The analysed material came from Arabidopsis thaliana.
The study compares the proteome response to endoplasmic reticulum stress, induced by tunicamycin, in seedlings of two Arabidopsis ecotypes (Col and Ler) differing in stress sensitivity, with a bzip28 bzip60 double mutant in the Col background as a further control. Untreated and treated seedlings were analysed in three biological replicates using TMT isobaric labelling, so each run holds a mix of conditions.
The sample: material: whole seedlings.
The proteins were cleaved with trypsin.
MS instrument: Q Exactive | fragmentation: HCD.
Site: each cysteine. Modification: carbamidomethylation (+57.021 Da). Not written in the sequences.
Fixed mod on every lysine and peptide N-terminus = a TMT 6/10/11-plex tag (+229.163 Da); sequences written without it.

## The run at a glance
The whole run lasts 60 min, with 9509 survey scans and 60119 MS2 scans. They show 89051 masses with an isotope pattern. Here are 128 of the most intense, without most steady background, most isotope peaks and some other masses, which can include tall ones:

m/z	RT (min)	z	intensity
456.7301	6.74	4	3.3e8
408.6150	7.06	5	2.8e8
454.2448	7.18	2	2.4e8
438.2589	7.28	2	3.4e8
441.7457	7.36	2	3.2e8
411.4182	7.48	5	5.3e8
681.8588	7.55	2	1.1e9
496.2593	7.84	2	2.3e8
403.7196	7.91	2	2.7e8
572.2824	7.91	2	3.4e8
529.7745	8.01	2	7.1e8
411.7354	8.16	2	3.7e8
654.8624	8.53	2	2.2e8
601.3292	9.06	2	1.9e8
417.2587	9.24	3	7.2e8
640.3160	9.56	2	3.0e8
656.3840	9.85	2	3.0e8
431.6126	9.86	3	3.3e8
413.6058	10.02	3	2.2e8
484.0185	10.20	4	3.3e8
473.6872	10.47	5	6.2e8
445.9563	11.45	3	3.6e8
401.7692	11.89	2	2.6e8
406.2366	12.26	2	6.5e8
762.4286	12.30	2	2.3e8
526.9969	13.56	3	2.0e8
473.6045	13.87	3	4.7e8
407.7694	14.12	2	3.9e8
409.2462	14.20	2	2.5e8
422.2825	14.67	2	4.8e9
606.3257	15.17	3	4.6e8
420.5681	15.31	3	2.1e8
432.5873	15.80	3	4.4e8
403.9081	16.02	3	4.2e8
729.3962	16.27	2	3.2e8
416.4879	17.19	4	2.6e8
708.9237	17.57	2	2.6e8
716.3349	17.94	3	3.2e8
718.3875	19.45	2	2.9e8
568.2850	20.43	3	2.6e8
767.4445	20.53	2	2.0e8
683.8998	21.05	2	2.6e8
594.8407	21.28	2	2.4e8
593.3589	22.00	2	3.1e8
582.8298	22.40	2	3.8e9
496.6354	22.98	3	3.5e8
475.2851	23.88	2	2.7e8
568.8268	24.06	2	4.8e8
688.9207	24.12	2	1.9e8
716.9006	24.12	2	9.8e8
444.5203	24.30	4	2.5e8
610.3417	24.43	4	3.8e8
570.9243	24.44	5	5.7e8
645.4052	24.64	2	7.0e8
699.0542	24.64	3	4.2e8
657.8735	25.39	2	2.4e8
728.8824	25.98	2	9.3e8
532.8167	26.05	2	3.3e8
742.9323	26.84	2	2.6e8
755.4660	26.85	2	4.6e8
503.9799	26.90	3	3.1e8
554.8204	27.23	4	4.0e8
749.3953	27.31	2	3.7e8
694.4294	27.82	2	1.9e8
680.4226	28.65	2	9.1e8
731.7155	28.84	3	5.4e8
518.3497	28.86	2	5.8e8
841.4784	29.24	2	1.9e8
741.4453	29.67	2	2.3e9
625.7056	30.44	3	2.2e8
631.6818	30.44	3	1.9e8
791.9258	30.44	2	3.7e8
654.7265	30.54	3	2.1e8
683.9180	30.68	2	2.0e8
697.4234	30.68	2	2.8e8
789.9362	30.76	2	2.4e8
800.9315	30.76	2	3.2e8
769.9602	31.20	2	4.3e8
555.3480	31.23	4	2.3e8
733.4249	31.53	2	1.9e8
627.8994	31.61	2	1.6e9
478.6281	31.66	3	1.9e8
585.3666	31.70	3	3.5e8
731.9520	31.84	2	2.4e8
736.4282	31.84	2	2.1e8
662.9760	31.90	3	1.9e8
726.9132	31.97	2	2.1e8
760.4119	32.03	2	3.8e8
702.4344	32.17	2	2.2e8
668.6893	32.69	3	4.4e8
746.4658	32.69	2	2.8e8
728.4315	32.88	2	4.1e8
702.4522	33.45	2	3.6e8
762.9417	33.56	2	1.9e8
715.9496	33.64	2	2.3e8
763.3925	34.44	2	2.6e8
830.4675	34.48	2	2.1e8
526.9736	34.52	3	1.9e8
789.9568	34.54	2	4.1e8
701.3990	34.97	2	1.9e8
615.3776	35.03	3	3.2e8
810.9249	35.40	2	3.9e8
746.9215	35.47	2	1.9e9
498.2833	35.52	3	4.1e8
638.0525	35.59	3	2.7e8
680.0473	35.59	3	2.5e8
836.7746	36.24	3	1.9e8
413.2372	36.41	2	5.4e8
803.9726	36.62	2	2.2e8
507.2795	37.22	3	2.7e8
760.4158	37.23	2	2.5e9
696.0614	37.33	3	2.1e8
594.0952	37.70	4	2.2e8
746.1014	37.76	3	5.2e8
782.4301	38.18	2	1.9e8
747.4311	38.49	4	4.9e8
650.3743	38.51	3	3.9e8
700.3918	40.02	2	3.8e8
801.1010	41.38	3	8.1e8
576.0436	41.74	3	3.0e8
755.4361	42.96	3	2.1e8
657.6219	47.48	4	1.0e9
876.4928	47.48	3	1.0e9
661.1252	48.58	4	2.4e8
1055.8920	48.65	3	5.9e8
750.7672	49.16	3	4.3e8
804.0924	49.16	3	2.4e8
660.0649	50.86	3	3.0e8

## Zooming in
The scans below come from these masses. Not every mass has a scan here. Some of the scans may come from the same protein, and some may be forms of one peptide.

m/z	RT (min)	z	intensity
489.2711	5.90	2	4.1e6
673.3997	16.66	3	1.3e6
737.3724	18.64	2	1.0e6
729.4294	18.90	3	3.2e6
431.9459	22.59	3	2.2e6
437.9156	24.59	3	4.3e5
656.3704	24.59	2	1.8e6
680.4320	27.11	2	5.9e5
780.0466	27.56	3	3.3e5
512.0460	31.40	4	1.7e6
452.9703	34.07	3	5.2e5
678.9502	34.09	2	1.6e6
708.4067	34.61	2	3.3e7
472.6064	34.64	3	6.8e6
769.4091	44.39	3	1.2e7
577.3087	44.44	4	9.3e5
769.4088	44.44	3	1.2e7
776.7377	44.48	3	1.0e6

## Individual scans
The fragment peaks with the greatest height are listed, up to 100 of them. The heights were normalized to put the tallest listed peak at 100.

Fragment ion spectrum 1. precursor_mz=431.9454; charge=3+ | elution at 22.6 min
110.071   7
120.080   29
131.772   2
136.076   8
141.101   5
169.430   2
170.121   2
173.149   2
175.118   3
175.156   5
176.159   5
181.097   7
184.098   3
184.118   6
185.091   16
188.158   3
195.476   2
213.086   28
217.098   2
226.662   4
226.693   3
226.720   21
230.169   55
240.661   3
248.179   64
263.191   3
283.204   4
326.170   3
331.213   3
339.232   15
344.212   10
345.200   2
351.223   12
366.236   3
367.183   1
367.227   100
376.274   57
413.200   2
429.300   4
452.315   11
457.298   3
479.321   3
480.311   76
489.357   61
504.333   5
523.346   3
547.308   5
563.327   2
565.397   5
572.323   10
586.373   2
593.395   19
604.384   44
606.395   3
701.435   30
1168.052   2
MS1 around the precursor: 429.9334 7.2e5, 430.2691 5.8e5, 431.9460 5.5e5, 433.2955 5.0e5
Interpreted peaks:
| m/z | ion |
|---|---|
| 376.274 | y1 |
| 489.357 | y2 |
| 604.384 | y3 |
| 701.435 | y4 |
| 351.223 | y4²⁺ |
| 367.227 | b1 |
| 184.118 | b1²⁺ |
| 480.311 | b2 |
| 240.661 | b2²⁺ |
| 593.395 | b3 |
| 586.373 | y3-H2O |
| 339.232 | a1 |
| 452.315 | a2 |
| 565.397 | a3 |
| 185.091 | internal PD-CO |
| 213.086 | internal PD |
| 326.170 | internal LPD |
| 110.071 | immonium H |
| 230.169 | intact tag |
Peptide matches:
#1 HLLPDIK: firm

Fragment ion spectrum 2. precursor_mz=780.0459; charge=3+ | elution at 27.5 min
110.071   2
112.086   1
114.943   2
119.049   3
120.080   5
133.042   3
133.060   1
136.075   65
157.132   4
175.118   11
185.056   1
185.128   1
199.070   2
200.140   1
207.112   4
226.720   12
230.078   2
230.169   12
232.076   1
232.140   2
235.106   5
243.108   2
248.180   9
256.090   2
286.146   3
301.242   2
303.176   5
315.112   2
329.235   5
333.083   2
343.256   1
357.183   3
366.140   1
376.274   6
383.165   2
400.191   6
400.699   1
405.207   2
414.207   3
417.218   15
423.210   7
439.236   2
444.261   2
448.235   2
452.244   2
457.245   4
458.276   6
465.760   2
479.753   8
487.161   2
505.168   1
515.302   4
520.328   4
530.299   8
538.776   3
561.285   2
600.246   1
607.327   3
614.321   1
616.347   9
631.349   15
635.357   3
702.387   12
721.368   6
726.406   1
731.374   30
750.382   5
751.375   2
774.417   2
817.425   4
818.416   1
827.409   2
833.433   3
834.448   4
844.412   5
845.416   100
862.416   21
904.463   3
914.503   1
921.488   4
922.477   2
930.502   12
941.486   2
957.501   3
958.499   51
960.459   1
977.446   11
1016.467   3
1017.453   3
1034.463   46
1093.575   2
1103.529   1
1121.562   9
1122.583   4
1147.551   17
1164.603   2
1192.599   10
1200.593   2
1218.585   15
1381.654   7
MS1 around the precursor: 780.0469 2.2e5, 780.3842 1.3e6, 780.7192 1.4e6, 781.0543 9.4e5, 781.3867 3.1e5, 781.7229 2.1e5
Interpreted peaks:
| m/z | ion |
|---|---|
| 376.274 | y1 |
| 520.328 | y3 |
| 635.357 | y4 |
| 750.382 | y5 |
| 444.261 | b2 |
| 607.327 | b3 |
| 721.368 | b4 |
| 834.448 | b5 |
| 921.488 | b6 |
| 817.425 | b5-NH3 |
| 904.463 | b6-NH3 |
| 120.080 | immonium F |
| 136.075 | immonium Y |
| 230.169 | intact tag |
| 751.375 | y5 M+1 |
| 818.416 | b5-NH3 M+1 |
| 922.477 | b6 M+1 |
Peptide matches:
#1 DVYNLSFSNTAM[Oxidation]DDGSK: firm
Likely interfering peptide: VEGTDNIYALGDCATINQR, charge 3, m/z 780.38; its peaks: y1 175.118, y2 303.176, y3 417.218, b2 458.276, b3 515.302, y4 530.299, b4 616.347, y5 631.349, y6 702.387, b5 731.374, b6 845.416, y7 862.416, b7 958.499, y8 977.446, y9 1034.463, b8 1121.562, y10 1147.551, b9 1192.599, y11 1218.585, y12 1381.654

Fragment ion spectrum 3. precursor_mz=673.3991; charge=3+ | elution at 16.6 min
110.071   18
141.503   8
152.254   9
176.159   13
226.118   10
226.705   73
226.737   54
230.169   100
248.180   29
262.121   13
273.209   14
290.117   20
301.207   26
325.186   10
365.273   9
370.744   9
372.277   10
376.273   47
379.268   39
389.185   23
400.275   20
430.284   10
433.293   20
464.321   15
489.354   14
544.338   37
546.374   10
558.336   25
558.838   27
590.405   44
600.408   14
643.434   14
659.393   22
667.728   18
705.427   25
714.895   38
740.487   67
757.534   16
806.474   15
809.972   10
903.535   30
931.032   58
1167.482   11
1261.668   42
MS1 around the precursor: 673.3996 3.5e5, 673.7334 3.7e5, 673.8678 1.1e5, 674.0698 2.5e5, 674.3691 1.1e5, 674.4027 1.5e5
Interpreted peaks:
| m/z | ion |
|---|---|
| 376.273 | y1 |
| 489.354 | y2 |
| 590.405 | y3 |
| 705.427 | y4 |
| 806.474 | y5 |
| 903.535 | y6 |
| 1261.668 | y9 |
| 809.972 | y10²⁺ |
| 301.207 | b1 |
| 400.275 | b2 |
| 757.534 | b3 |
| 379.268 | b3²⁺ |
| 558.336 | b6²⁺ |
| 714.895 | b9²⁺ |
| 273.209 | a1 |
| 372.277 | a2 |
| 667.728 | prec-NH3³⁺ |
| 230.169 | intact tag |
| 558.838 | b6²⁺ M+1 |
Peptide matches:
#1 AVKPTCPTDTLK: firm

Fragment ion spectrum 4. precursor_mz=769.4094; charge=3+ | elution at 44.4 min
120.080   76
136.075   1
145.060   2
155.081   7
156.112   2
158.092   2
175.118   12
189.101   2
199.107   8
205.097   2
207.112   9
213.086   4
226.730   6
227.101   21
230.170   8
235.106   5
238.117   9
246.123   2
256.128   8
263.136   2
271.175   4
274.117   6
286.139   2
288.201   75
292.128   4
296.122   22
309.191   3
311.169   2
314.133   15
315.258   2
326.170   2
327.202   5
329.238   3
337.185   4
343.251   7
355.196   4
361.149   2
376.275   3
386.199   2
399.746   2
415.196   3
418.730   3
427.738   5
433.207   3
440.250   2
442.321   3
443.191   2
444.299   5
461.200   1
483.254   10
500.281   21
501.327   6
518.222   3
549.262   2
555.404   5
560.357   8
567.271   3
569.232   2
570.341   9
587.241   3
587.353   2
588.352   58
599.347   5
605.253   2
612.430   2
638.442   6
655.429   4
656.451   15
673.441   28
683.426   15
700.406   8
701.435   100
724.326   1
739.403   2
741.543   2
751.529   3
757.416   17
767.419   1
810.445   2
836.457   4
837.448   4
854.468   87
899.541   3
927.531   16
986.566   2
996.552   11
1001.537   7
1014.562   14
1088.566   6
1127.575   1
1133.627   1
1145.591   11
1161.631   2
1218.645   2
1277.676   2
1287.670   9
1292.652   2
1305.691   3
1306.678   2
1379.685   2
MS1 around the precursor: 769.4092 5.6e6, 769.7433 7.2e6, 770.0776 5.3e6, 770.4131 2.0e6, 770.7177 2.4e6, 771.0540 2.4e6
Interpreted peaks:
| m/z | ion |
|---|---|
| 175.118 | y1 |
| 288.201 | y2 |
| 500.281 | y4 |
| 599.347 | y5 |
| 757.416 | y7 |
| 854.468 | y8 |
| 427.738 | y8²⁺ |
| 1001.537 | y9 |
| 1088.566 | y10 |
| 1145.591 | y11 |
| 1292.652 | y12 |
| 1379.685 | y13 |
| 343.251 | b1 |
| 444.299 | b2 |
| 588.352 | b4 |
| 701.435 | b5 |
| 927.531 | b7 |
| 1014.562 | b8 |
| 1161.631 | b9 |
| 1218.645 | b10 |
| 1305.691 | b11 |
| 158.092 | y1-NH3 |
| 271.175 | y2-NH3 |
| 386.199 | y3-NH3 |
| 483.254 | y4-NH3 |
| 739.403 | y7-H2O |
| 836.457 | y8-H2O |
| 837.448 | y8-NH3 |
| 418.730 | y8-H2O²⁺ |
| 1127.575 | y11-H2O |
| 570.341 | b4-H2O |
| 683.426 | b5-H2O |
| 996.552 | b8-H2O |
| 1287.670 | b11-H2O |
| 315.258 | a1 |
| 560.357 | a4 |
| 673.441 | a5 |
| 899.541 | a7 |
| 986.566 | a8 |
| 1133.627 | a9 |
| 1277.676 | a11 |
| 145.060 | internal GS |
| 155.081 | internal PG |
| 199.107 | internal PE-CO |
| 205.097 | internal FG |
| 207.112 | internal SF-CO |
| 213.086 | internal PD |
| 227.101 | internal PE |
| 235.106 | internal SF |
| 238.117 | internal PGT-H2O |
| 256.128 | internal PGT |
| 274.117 | internal SFG-H2O |
| 292.128 | internal SFG |
| 296.122 | internal PES-H2O |
| 314.133 | internal PES |
| 326.170 | internal PDL |
| 355.196 | internal GSIP |
| 461.200 | internal PESF |
| 518.222 | internal PESFG |
| 567.271 | internal PGTVPD |
| 605.253 | internal PESFGS |
| 120.080 | immonium F |
| 230.170 | intact tag |
| 1306.678 | b11 M+1 |
Peptide matches:
#1 LTGSIPESFGSFPGTVPDLR: firm

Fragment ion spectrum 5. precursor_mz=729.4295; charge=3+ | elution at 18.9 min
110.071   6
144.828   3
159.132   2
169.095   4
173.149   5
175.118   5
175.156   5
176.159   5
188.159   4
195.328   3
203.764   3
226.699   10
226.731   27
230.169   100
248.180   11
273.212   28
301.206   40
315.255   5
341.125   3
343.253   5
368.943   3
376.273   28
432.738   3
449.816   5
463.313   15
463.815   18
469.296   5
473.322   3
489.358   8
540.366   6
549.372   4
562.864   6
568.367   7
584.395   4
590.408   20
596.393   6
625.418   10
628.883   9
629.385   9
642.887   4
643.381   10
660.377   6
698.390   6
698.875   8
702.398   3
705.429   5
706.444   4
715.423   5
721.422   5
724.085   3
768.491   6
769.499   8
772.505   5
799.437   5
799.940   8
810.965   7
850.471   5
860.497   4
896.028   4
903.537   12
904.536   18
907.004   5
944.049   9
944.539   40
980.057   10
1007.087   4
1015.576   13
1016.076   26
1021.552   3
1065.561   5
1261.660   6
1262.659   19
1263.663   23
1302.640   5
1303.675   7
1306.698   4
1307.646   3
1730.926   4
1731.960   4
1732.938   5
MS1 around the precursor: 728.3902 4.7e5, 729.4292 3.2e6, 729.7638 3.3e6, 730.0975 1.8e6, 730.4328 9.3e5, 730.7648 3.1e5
Compared with scan 3, this peptide measures about 168.09 Da heavier. The peaks in common include scan 3's b1, y1, y2, y3, y4, y6 and y9. Shifted by that mass, divided by the ion's charge: that scan's b2 to 568.367 (b4 here), b3²⁺ to 463.313 (b5²⁺ here).
Interpreted peaks:
| m/z | ion |
|---|---|
| 376.273 | y1 |
| 489.358 | y2 |
| 590.408 | y3 |
| 705.429 | y4 |
| 903.537 | y6 |
| 1261.660 | y9 |
| 301.206 | b1 |
| 469.296 | b3 |
| 568.367 | b4 |
| 463.313 | b5²⁺ |
| 273.212 | a1 |
| 540.366 | a4 |
| 625.418 | internal PAVK |
| 230.169 | intact tag |
| 706.444 | y4 M+1 |
Peptide matches:
#1 APAVKPTCPTDTLK: firm

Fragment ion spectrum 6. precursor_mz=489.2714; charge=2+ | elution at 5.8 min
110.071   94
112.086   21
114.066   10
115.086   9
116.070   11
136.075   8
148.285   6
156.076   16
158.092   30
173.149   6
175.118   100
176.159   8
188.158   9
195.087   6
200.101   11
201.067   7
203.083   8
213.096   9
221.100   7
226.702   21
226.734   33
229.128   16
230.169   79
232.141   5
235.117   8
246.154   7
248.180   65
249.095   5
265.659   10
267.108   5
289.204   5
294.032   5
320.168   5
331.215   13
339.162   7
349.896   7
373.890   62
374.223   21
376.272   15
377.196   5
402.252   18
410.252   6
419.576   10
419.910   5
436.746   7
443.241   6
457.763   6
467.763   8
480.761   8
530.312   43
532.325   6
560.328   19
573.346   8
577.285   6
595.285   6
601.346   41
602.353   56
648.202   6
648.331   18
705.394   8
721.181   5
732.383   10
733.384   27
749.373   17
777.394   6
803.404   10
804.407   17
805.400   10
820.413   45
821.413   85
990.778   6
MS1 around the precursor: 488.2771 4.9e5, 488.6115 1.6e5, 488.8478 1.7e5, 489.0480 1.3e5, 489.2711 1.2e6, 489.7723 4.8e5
Interpreted peaks:
| m/z | ion |
|---|---|
| 175.118 | y1 |
| 246.154 | y2 |
| 377.196 | y3 |
| 331.215 | b1 |
| 402.252 | b2 |
| 530.312 | b3 |
| 601.346 | b4 |
| 732.383 | b5 |
| 158.092 | y1-NH3 |
| 229.128 | y2-NH3 |
| 573.346 | a4 |
| 480.761 | prec-NH3²⁺ |
| 112.086 | immonium R-NH3 |
| 230.169 | intact tag |
Peptide matches:
#1 TAQAMAR: firm

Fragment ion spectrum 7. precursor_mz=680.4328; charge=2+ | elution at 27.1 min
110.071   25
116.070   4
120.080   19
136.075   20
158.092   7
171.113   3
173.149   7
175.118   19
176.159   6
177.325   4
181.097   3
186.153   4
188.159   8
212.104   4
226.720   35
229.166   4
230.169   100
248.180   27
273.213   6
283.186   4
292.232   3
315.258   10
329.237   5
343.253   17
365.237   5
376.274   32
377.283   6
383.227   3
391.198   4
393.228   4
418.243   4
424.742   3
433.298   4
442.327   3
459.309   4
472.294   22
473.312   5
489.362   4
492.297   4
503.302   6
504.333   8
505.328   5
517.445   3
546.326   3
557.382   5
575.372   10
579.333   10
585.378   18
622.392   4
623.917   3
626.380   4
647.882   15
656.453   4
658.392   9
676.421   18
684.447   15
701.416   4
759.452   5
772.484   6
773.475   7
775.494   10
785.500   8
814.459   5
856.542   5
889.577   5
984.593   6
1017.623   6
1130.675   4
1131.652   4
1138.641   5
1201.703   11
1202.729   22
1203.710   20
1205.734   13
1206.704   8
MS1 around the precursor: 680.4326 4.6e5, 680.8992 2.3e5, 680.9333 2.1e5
Interpreted peaks:
| m/z | ion |
|---|---|
| 376.274 | y1 |
| 504.333 | y2 |
| 575.372 | y3 |
| 676.421 | y4 |
| 775.494 | y5 |
| 1017.623 | y7 |
| 343.253 | b1 |
| 472.294 | b2 |
| 585.378 | b3 |
| 684.447 | b4 |
| 785.500 | b5 |
| 856.542 | b6 |
| 984.593 | b7 |
| 315.258 | a1 |
| 557.382 | a3 |
| 656.453 | a4 |
| 230.169 | intact tag |
| 377.283 | y1 M+1 |
| 505.328 | y2 M+1 |
Peptide matches:
#1 LELVTAQK: firm

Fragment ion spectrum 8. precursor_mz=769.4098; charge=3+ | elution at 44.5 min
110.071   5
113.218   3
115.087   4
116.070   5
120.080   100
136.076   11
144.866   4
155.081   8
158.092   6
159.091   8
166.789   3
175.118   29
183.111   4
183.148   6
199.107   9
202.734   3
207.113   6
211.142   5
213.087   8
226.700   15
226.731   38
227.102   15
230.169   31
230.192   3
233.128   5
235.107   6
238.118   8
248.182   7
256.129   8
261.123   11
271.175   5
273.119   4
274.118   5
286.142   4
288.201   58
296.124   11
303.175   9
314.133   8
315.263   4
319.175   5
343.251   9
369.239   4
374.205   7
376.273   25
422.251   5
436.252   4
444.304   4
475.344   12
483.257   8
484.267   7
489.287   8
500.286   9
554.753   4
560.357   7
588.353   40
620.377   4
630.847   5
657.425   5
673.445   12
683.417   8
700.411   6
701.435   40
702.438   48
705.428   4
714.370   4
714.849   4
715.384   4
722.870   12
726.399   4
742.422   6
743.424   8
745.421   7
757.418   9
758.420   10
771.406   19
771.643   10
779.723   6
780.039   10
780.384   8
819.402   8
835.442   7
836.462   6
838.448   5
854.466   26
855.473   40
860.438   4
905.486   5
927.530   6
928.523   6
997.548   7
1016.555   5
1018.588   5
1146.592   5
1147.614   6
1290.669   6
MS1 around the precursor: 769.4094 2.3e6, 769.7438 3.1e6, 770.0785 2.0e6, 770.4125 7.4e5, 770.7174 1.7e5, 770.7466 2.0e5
Same precursor as scan 4 and at about the same time. The peaks in common include scan 4's b4, b5, b7, y1, y2, y4, y7 and y8.
Interpreted peaks:
| m/z | ion |
|---|---|
| 175.118 | y1 |
| 288.201 | y2 |
| 500.286 | y4 |
| 757.418 | y7 |
| 854.466 | y8 |
| 343.251 | b1 |
| 444.304 | b2 |
| 588.353 | b4 |
| 701.435 | b5 |
| 927.530 | b7 |
| 158.092 | y1-NH3 |
| 271.175 | y2-NH3 |
| 483.257 | y4-NH3 |
| 836.462 | y8-H2O |
| 683.417 | b5-H2O |
| 315.263 | a1 |
| 560.357 | a4 |
| 673.445 | a5 |
| 238.118 | internal PGT-H2O |
| 256.129 | internal PGT |
| 296.124 | internal PES-H2O |
| 314.133 | internal PES |
| 120.080 | immonium F |
| 230.169 | intact tag |
| 928.523 | b7 M+1 |
Peptide matches:
#1 LTGSIPESFGSFPGTVPDLR: firm

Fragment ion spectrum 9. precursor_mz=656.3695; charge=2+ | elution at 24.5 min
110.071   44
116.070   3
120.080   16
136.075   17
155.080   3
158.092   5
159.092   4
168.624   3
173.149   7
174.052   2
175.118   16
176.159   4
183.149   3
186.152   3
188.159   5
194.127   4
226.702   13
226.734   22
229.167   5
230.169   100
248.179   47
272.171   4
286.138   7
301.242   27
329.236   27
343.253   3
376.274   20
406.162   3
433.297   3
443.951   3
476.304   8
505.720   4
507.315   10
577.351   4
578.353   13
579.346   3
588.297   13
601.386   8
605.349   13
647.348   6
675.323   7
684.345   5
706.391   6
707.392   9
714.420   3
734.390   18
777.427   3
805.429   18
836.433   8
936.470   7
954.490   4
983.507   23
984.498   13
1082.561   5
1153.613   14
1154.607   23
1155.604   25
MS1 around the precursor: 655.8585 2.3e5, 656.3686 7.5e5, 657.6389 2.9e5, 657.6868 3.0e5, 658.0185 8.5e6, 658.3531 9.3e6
Interpreted peaks:
| m/z | ion |
|---|---|
| 376.274 | y1 |
| 507.315 | y2 |
| 578.353 | y3 |
| 707.392 | y4 |
| 836.433 | y5 |
| 983.507 | y6 |
| 329.236 | b1 |
| 476.304 | b2 |
| 605.349 | b3 |
| 734.390 | b4 |
| 805.429 | b5 |
| 936.470 | b6 |
| 301.242 | a1 |
| 577.351 | a3 |
| 706.391 | a4 |
| 777.427 | a5 |
| 406.162 | internal FEE |
| 120.080 | immonium F |
| 230.169 | intact tag |
| 579.346 | y3 M+1 |
| 984.498 | y6 M+1 |
Peptide matches:
#1 VFEEAMK: firm

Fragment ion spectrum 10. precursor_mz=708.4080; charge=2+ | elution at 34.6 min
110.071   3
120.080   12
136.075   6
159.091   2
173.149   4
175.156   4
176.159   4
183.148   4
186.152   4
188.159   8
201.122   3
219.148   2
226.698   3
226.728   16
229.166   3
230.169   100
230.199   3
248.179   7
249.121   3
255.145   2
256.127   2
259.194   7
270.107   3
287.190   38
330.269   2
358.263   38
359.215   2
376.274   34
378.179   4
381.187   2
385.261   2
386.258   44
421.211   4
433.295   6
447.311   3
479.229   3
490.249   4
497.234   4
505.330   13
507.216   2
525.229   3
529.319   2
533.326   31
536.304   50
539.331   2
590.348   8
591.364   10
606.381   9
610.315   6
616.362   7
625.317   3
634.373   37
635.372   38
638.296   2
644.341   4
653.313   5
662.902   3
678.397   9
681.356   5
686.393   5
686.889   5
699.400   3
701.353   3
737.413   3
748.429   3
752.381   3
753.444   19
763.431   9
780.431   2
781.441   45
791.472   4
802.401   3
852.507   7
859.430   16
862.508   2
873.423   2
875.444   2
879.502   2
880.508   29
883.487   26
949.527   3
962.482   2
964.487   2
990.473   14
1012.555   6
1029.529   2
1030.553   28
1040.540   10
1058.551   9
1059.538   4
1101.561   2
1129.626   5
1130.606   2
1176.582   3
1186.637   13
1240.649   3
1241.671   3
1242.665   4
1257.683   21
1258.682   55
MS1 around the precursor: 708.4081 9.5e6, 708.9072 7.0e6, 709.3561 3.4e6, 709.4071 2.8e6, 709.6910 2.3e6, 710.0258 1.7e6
Interpreted peaks:
| m/z | ion |
|---|---|
| 376.274 | y1 |
| 536.304 | y2 |
| 635.372 | y3 |
| 883.487 | y5 |
| 1030.553 | y6 |
| 1129.626 | y7 |
| 287.190 | b1 |
| 386.258 | b2 |
| 533.326 | b3 |
| 634.373 | b4 |
| 781.441 | b5 |
| 880.508 | b6 |
| 1040.540 | b7 |
| 616.362 | b4-H2O |
| 763.431 | b5-H2O |
| 259.194 | a1 |
| 358.263 | a2 |
| 505.330 | a3 |
| 606.381 | a4 |
| 753.444 | a5 |
| 852.507 | a6 |
| 1012.555 | a7 |
| 699.400 | prec-H2O²⁺ |
| 249.121 | internal FT |
| 120.080 | immonium F |
| 230.169 | intact tag |
Peptide matches:
#1 GVFTFVCK: firm
Likely interfering peptide: EMYVTPPDTDIYSIPR, charge 3, m/z 709.35; its peaks: b2 490.249, b3 653.313, y6 748.429, b4 752.381, y10 1176.582

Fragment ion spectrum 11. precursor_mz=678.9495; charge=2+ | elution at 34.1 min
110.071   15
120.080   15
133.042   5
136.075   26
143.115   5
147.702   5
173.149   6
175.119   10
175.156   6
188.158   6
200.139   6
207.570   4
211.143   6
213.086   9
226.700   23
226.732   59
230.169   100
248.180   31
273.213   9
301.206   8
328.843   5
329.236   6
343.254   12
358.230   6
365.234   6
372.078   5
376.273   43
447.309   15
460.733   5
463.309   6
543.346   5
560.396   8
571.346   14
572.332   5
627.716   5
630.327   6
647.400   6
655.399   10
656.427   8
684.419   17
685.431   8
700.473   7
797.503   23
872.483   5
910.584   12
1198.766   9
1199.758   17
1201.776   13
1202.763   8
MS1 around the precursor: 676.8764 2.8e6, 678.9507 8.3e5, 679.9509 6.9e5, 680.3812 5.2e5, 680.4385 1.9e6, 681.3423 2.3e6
Interpreted peaks:
| m/z | ion |
|---|---|
| 376.273 | y1 |
| 447.309 | y2 |
| 560.396 | y3 |
| 301.206 | b1 |
| 358.230 | b2 |
| 684.419 | b5 |
| 797.503 | b6 |
| 910.584 | b7 |
| 273.213 | a1 |
| 656.427 | a5 |
| 230.169 | intact tag |
| 685.431 | b5 M+1 |
Peptide matches:
#1 AGVNLLLAK: good

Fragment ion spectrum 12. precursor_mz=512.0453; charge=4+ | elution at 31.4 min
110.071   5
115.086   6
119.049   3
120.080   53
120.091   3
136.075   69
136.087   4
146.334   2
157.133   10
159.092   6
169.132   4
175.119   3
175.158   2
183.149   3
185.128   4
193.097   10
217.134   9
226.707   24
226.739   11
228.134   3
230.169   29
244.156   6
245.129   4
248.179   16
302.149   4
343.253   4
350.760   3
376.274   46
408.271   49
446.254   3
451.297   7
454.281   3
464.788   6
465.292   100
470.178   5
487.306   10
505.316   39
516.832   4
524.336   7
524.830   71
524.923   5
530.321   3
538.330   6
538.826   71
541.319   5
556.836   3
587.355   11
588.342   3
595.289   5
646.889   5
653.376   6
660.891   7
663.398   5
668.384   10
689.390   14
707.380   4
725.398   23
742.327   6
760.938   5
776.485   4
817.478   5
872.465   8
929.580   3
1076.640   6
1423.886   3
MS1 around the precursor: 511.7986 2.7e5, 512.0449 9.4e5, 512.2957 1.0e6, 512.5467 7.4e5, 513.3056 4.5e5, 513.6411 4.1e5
Interpreted peaks:
| m/z | ion |
|---|---|
| 376.274 | y1 |
| 505.316 | y2 |
| 668.384 | y3 |
| 725.398 | y4 |
| 872.465 | y5 |
| 350.760 | b2²⁺ |
| 408.271 | b3²⁺ |
| 929.580 | b4 |
| 465.292 | b4²⁺ |
| 1076.640 | b5 |
| 538.826 | b5²⁺ |
| 587.355 | b6²⁺ |
| 660.891 | b7²⁺ |
| 689.390 | b8²⁺ |
| 487.306 | y2-H2O |
| 244.156 | y2-H2O²⁺ |
| 707.380 | y4-H2O |
| 530.321 | b5-NH3²⁺ |
| 217.134 | internal FP-CO |
| 245.129 | internal FP |
| 302.149 | internal PFG |
| 120.080 | immonium F |
| 136.075 | immonium Y |
| 230.169 | intact tag |
Peptide matches:
#1 KLDNFPFGYEK: firm

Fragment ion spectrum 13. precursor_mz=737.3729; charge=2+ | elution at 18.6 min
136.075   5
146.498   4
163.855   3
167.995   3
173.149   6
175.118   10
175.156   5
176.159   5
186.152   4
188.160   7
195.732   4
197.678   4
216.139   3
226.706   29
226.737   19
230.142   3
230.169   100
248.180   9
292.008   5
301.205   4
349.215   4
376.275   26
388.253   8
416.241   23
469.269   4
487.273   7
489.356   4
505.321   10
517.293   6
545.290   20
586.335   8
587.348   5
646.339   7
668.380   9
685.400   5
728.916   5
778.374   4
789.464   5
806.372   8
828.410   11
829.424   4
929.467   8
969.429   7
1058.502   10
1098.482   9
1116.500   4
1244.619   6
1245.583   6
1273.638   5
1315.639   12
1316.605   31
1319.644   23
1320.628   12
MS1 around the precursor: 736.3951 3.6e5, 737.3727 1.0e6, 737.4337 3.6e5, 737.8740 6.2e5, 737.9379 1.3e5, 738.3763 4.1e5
Interpreted peaks:
| m/z | ion |
|---|---|
| 376.275 | y1 |
| 505.321 | y2 |
| 668.380 | y3 |
| 828.410 | y4 |
| 929.467 | y5 |
| 1058.502 | y6 |
| 545.290 | b2 |
| 646.339 | b3 |
| 806.372 | b4 |
| 969.429 | b5 |
| 1098.482 | b6 |
| 388.253 | a1 |
| 517.293 | a2 |
| 778.374 | a4 |
| 136.075 | immonium Y |
| 230.169 | intact tag |
| 829.424 | y4 M+1 |
Peptide matches:
#1 WETCYEK: firm

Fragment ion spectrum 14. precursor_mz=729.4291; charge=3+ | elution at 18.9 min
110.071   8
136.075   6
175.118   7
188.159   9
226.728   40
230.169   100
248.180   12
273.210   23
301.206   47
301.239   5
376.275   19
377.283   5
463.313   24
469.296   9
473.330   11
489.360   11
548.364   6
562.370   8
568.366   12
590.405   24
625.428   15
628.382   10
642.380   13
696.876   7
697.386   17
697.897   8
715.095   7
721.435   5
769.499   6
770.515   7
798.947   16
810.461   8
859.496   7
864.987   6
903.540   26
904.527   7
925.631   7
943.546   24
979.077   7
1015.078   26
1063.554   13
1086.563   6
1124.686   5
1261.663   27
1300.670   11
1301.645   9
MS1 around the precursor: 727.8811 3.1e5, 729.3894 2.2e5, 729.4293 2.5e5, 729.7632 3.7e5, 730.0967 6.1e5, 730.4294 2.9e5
The same precursor as scan 5 and at about the same time. The peaks in common include scan 5's b3, b4, b5²⁺, y1, y2, y3, y6 and y9.
Interpreted peaks:
| m/z | ion |
|---|---|
| 376.275 | y1 |
| 489.360 | y2 |
| 590.405 | y3 |
| 903.540 | y6 |
| 1063.554 | y7 |
| 1261.663 | y9 |
| 859.496 | y11²⁺ |
| 943.546 | y13²⁺ |
| 301.206 | b1 |
| 469.296 | b3 |
| 568.366 | b4 |
| 925.631 | b5 |
| 463.313 | b5²⁺ |
| 562.370 | b7²⁺ |
| 642.380 | b8²⁺ |
| 798.947 | b11²⁺ |
| 273.210 | a1 |
| 625.428 | internal PAVK |
| 230.169 | intact tag |
| 377.283 | y1 M+1 |
Peptide matches:
#1 APAVKPTCPTDTLK: firm

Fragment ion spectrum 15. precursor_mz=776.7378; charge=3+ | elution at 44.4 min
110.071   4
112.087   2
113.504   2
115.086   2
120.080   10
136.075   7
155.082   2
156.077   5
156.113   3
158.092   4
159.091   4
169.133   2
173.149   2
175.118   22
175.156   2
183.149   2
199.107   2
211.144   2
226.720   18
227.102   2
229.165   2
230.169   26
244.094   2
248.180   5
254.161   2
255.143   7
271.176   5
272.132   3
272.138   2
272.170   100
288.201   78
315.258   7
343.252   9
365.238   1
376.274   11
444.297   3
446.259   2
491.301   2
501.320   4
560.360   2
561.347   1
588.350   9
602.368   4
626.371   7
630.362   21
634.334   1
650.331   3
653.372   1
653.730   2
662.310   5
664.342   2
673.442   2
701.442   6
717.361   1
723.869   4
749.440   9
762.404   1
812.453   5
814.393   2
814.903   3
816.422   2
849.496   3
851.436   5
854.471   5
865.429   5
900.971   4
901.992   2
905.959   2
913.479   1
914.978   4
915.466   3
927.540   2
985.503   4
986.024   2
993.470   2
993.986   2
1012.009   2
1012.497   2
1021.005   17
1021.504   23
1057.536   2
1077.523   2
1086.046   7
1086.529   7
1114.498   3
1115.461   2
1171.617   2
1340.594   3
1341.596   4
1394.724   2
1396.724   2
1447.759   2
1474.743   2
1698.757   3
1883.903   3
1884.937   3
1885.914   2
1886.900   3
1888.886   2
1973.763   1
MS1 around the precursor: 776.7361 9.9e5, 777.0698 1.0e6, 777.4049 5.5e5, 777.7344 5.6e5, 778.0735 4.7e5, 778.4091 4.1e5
Interpreted peaks:
| m/z | ion |
|---|---|
| 175.118 | y1 |
| 288.201 | y2 |
| 854.471 | y8 |
| 814.393 | y15²⁺ |
| 1884.937 | y18 |
| 993.470 | y19²⁺ |
| 343.252 | b1 |
| 444.297 | b2 |
| 501.320 | b3 |
| 588.350 | b4 |
| 701.442 | b5 |
| 1474.743 | b12 |
| 158.092 | y1-NH3 |
| 271.176 | y2-NH3 |
| 315.258 | a1 |
| 560.360 | a4 |
| 673.442 | a5 |
| 112.087 | immonium R-NH3 |
| 120.080 | immonium F |
| 230.169 | intact tag |
| 814.903 | y15²⁺ M+1 |
| 993.986 | y19²⁺ M+1 |
| 1885.914 | y18 M+1 |
| 1886.900 | y18 M+2 |
Peptide matches:
#1 LTGSIPESFGSFPGTVPDLR, carrying a sodium ion in place of a proton (+21.982 Da) at an undetermined site: tentative

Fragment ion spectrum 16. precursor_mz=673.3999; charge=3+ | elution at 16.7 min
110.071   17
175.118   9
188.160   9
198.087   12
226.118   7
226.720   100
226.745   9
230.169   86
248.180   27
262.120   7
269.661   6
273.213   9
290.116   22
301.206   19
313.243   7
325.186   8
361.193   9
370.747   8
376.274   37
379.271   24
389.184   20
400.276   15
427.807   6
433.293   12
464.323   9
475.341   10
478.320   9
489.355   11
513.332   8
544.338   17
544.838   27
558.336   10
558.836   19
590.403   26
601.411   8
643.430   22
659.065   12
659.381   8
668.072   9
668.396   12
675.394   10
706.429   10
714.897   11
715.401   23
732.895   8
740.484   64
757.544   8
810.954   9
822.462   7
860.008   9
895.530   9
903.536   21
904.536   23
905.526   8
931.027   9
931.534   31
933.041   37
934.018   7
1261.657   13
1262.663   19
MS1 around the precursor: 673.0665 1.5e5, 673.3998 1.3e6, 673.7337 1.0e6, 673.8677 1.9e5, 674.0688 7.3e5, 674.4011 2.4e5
Same precursor as scan 3 and at about the same time. The peaks in common include that scan's b3²⁺, b6²⁺, b9²⁺, y1, y2, y3, y6 and y9.
Interpreted peaks:
| m/z | ion |
|---|---|
| 376.274 | y1 |
| 489.355 | y2 |
| 590.403 | y3 |
| 903.536 | y6 |
| 1261.657 | y9 |
| 301.206 | b1 |
| 400.276 | b2 |
| 379.271 | b3²⁺ |
| 478.320 | b5²⁺ |
| 558.336 | b6²⁺ |
| 714.897 | b9²⁺ |
| 273.213 | a1 |
| 230.169 | intact tag |
| 904.536 | y6 M+1 |
| 905.526 | y6 M+2 |
| 1262.663 | y9 M+1 |
Peptide matches:
#1 AVKPTCPTDTLK: firm

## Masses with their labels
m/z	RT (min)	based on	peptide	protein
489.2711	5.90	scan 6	TAQAMAR	Similarity to unknown protein (Q9LU52)
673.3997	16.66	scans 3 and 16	AVKPTCPTDTLK	At2g45180 (Q42044)
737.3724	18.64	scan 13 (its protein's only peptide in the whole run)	WETCYEK	Thioredoxin superfamily protein (A0A178WMD6) (rests on one peptide)
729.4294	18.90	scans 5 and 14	APAVKPTCPTDTLK	At2g45180 (Q42044)
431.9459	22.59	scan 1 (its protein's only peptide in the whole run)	HLLPDIK	MWD22.9 (rests on one peptide)
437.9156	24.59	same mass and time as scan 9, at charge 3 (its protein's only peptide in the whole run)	VFEEAMK	UROS (rests on one peptide)
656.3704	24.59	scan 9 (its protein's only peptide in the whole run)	VFEEAMK	UROS (rests on one peptide)
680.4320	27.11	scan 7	LELVTAQK	BLI
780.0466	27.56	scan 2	DVYNLSFSNTAM[Oxidation]DDGSK	BLI
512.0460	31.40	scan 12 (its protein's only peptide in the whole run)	KLDNFPFGYEK	RS31 (rests on one peptide)
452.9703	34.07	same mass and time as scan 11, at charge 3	AGVNLLLAK	Similarity to unknown protein (Q9LU52)
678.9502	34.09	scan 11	AGVNLLLAK	Similarity to unknown protein (Q9LU52)
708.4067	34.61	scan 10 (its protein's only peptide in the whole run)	GVFTFVCK	RPP3A (rests on one peptide)
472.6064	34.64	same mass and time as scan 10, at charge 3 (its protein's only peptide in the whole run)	GVFTFVCK	RPP3A (rests on one peptide)
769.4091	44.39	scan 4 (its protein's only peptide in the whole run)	LTGSIPESFGSFPGTVPDLR	PGIP1 (rests on one peptide)
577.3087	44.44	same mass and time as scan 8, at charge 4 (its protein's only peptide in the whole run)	LTGSIPESFGSFPGTVPDLR	PGIP1 (rests on one peptide)
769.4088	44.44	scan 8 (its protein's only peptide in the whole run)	LTGSIPESFGSFPGTVPDLR	PGIP1 (rests on one peptide)
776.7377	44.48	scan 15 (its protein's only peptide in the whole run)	LTGSIPESFGSFPGTVPDLR and a sodium ion in place of a proton (+21.982 Da), position not fixed by the fragments (only a guess)	PGIP1, if the peptide is right (rests on one peptide)

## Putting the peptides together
- Scans 2 and 7: 2 peptides of Protein BLISTER (BLI, Q9LIQ9). These scans cover residues 79-95 and 651-658 of its 714 residues.
- Scans 3, 5, 14 and 16: 2 peptides of At2g45180 (At2g45180, Q42044). These scans cover residues 45-58 of its 134 residues.
- Scans 6 and 11: 2 peptides of Similarity to unknown protein (Q9LU52). These scans cover residues 217-225 and 278-284 of its 391 residues.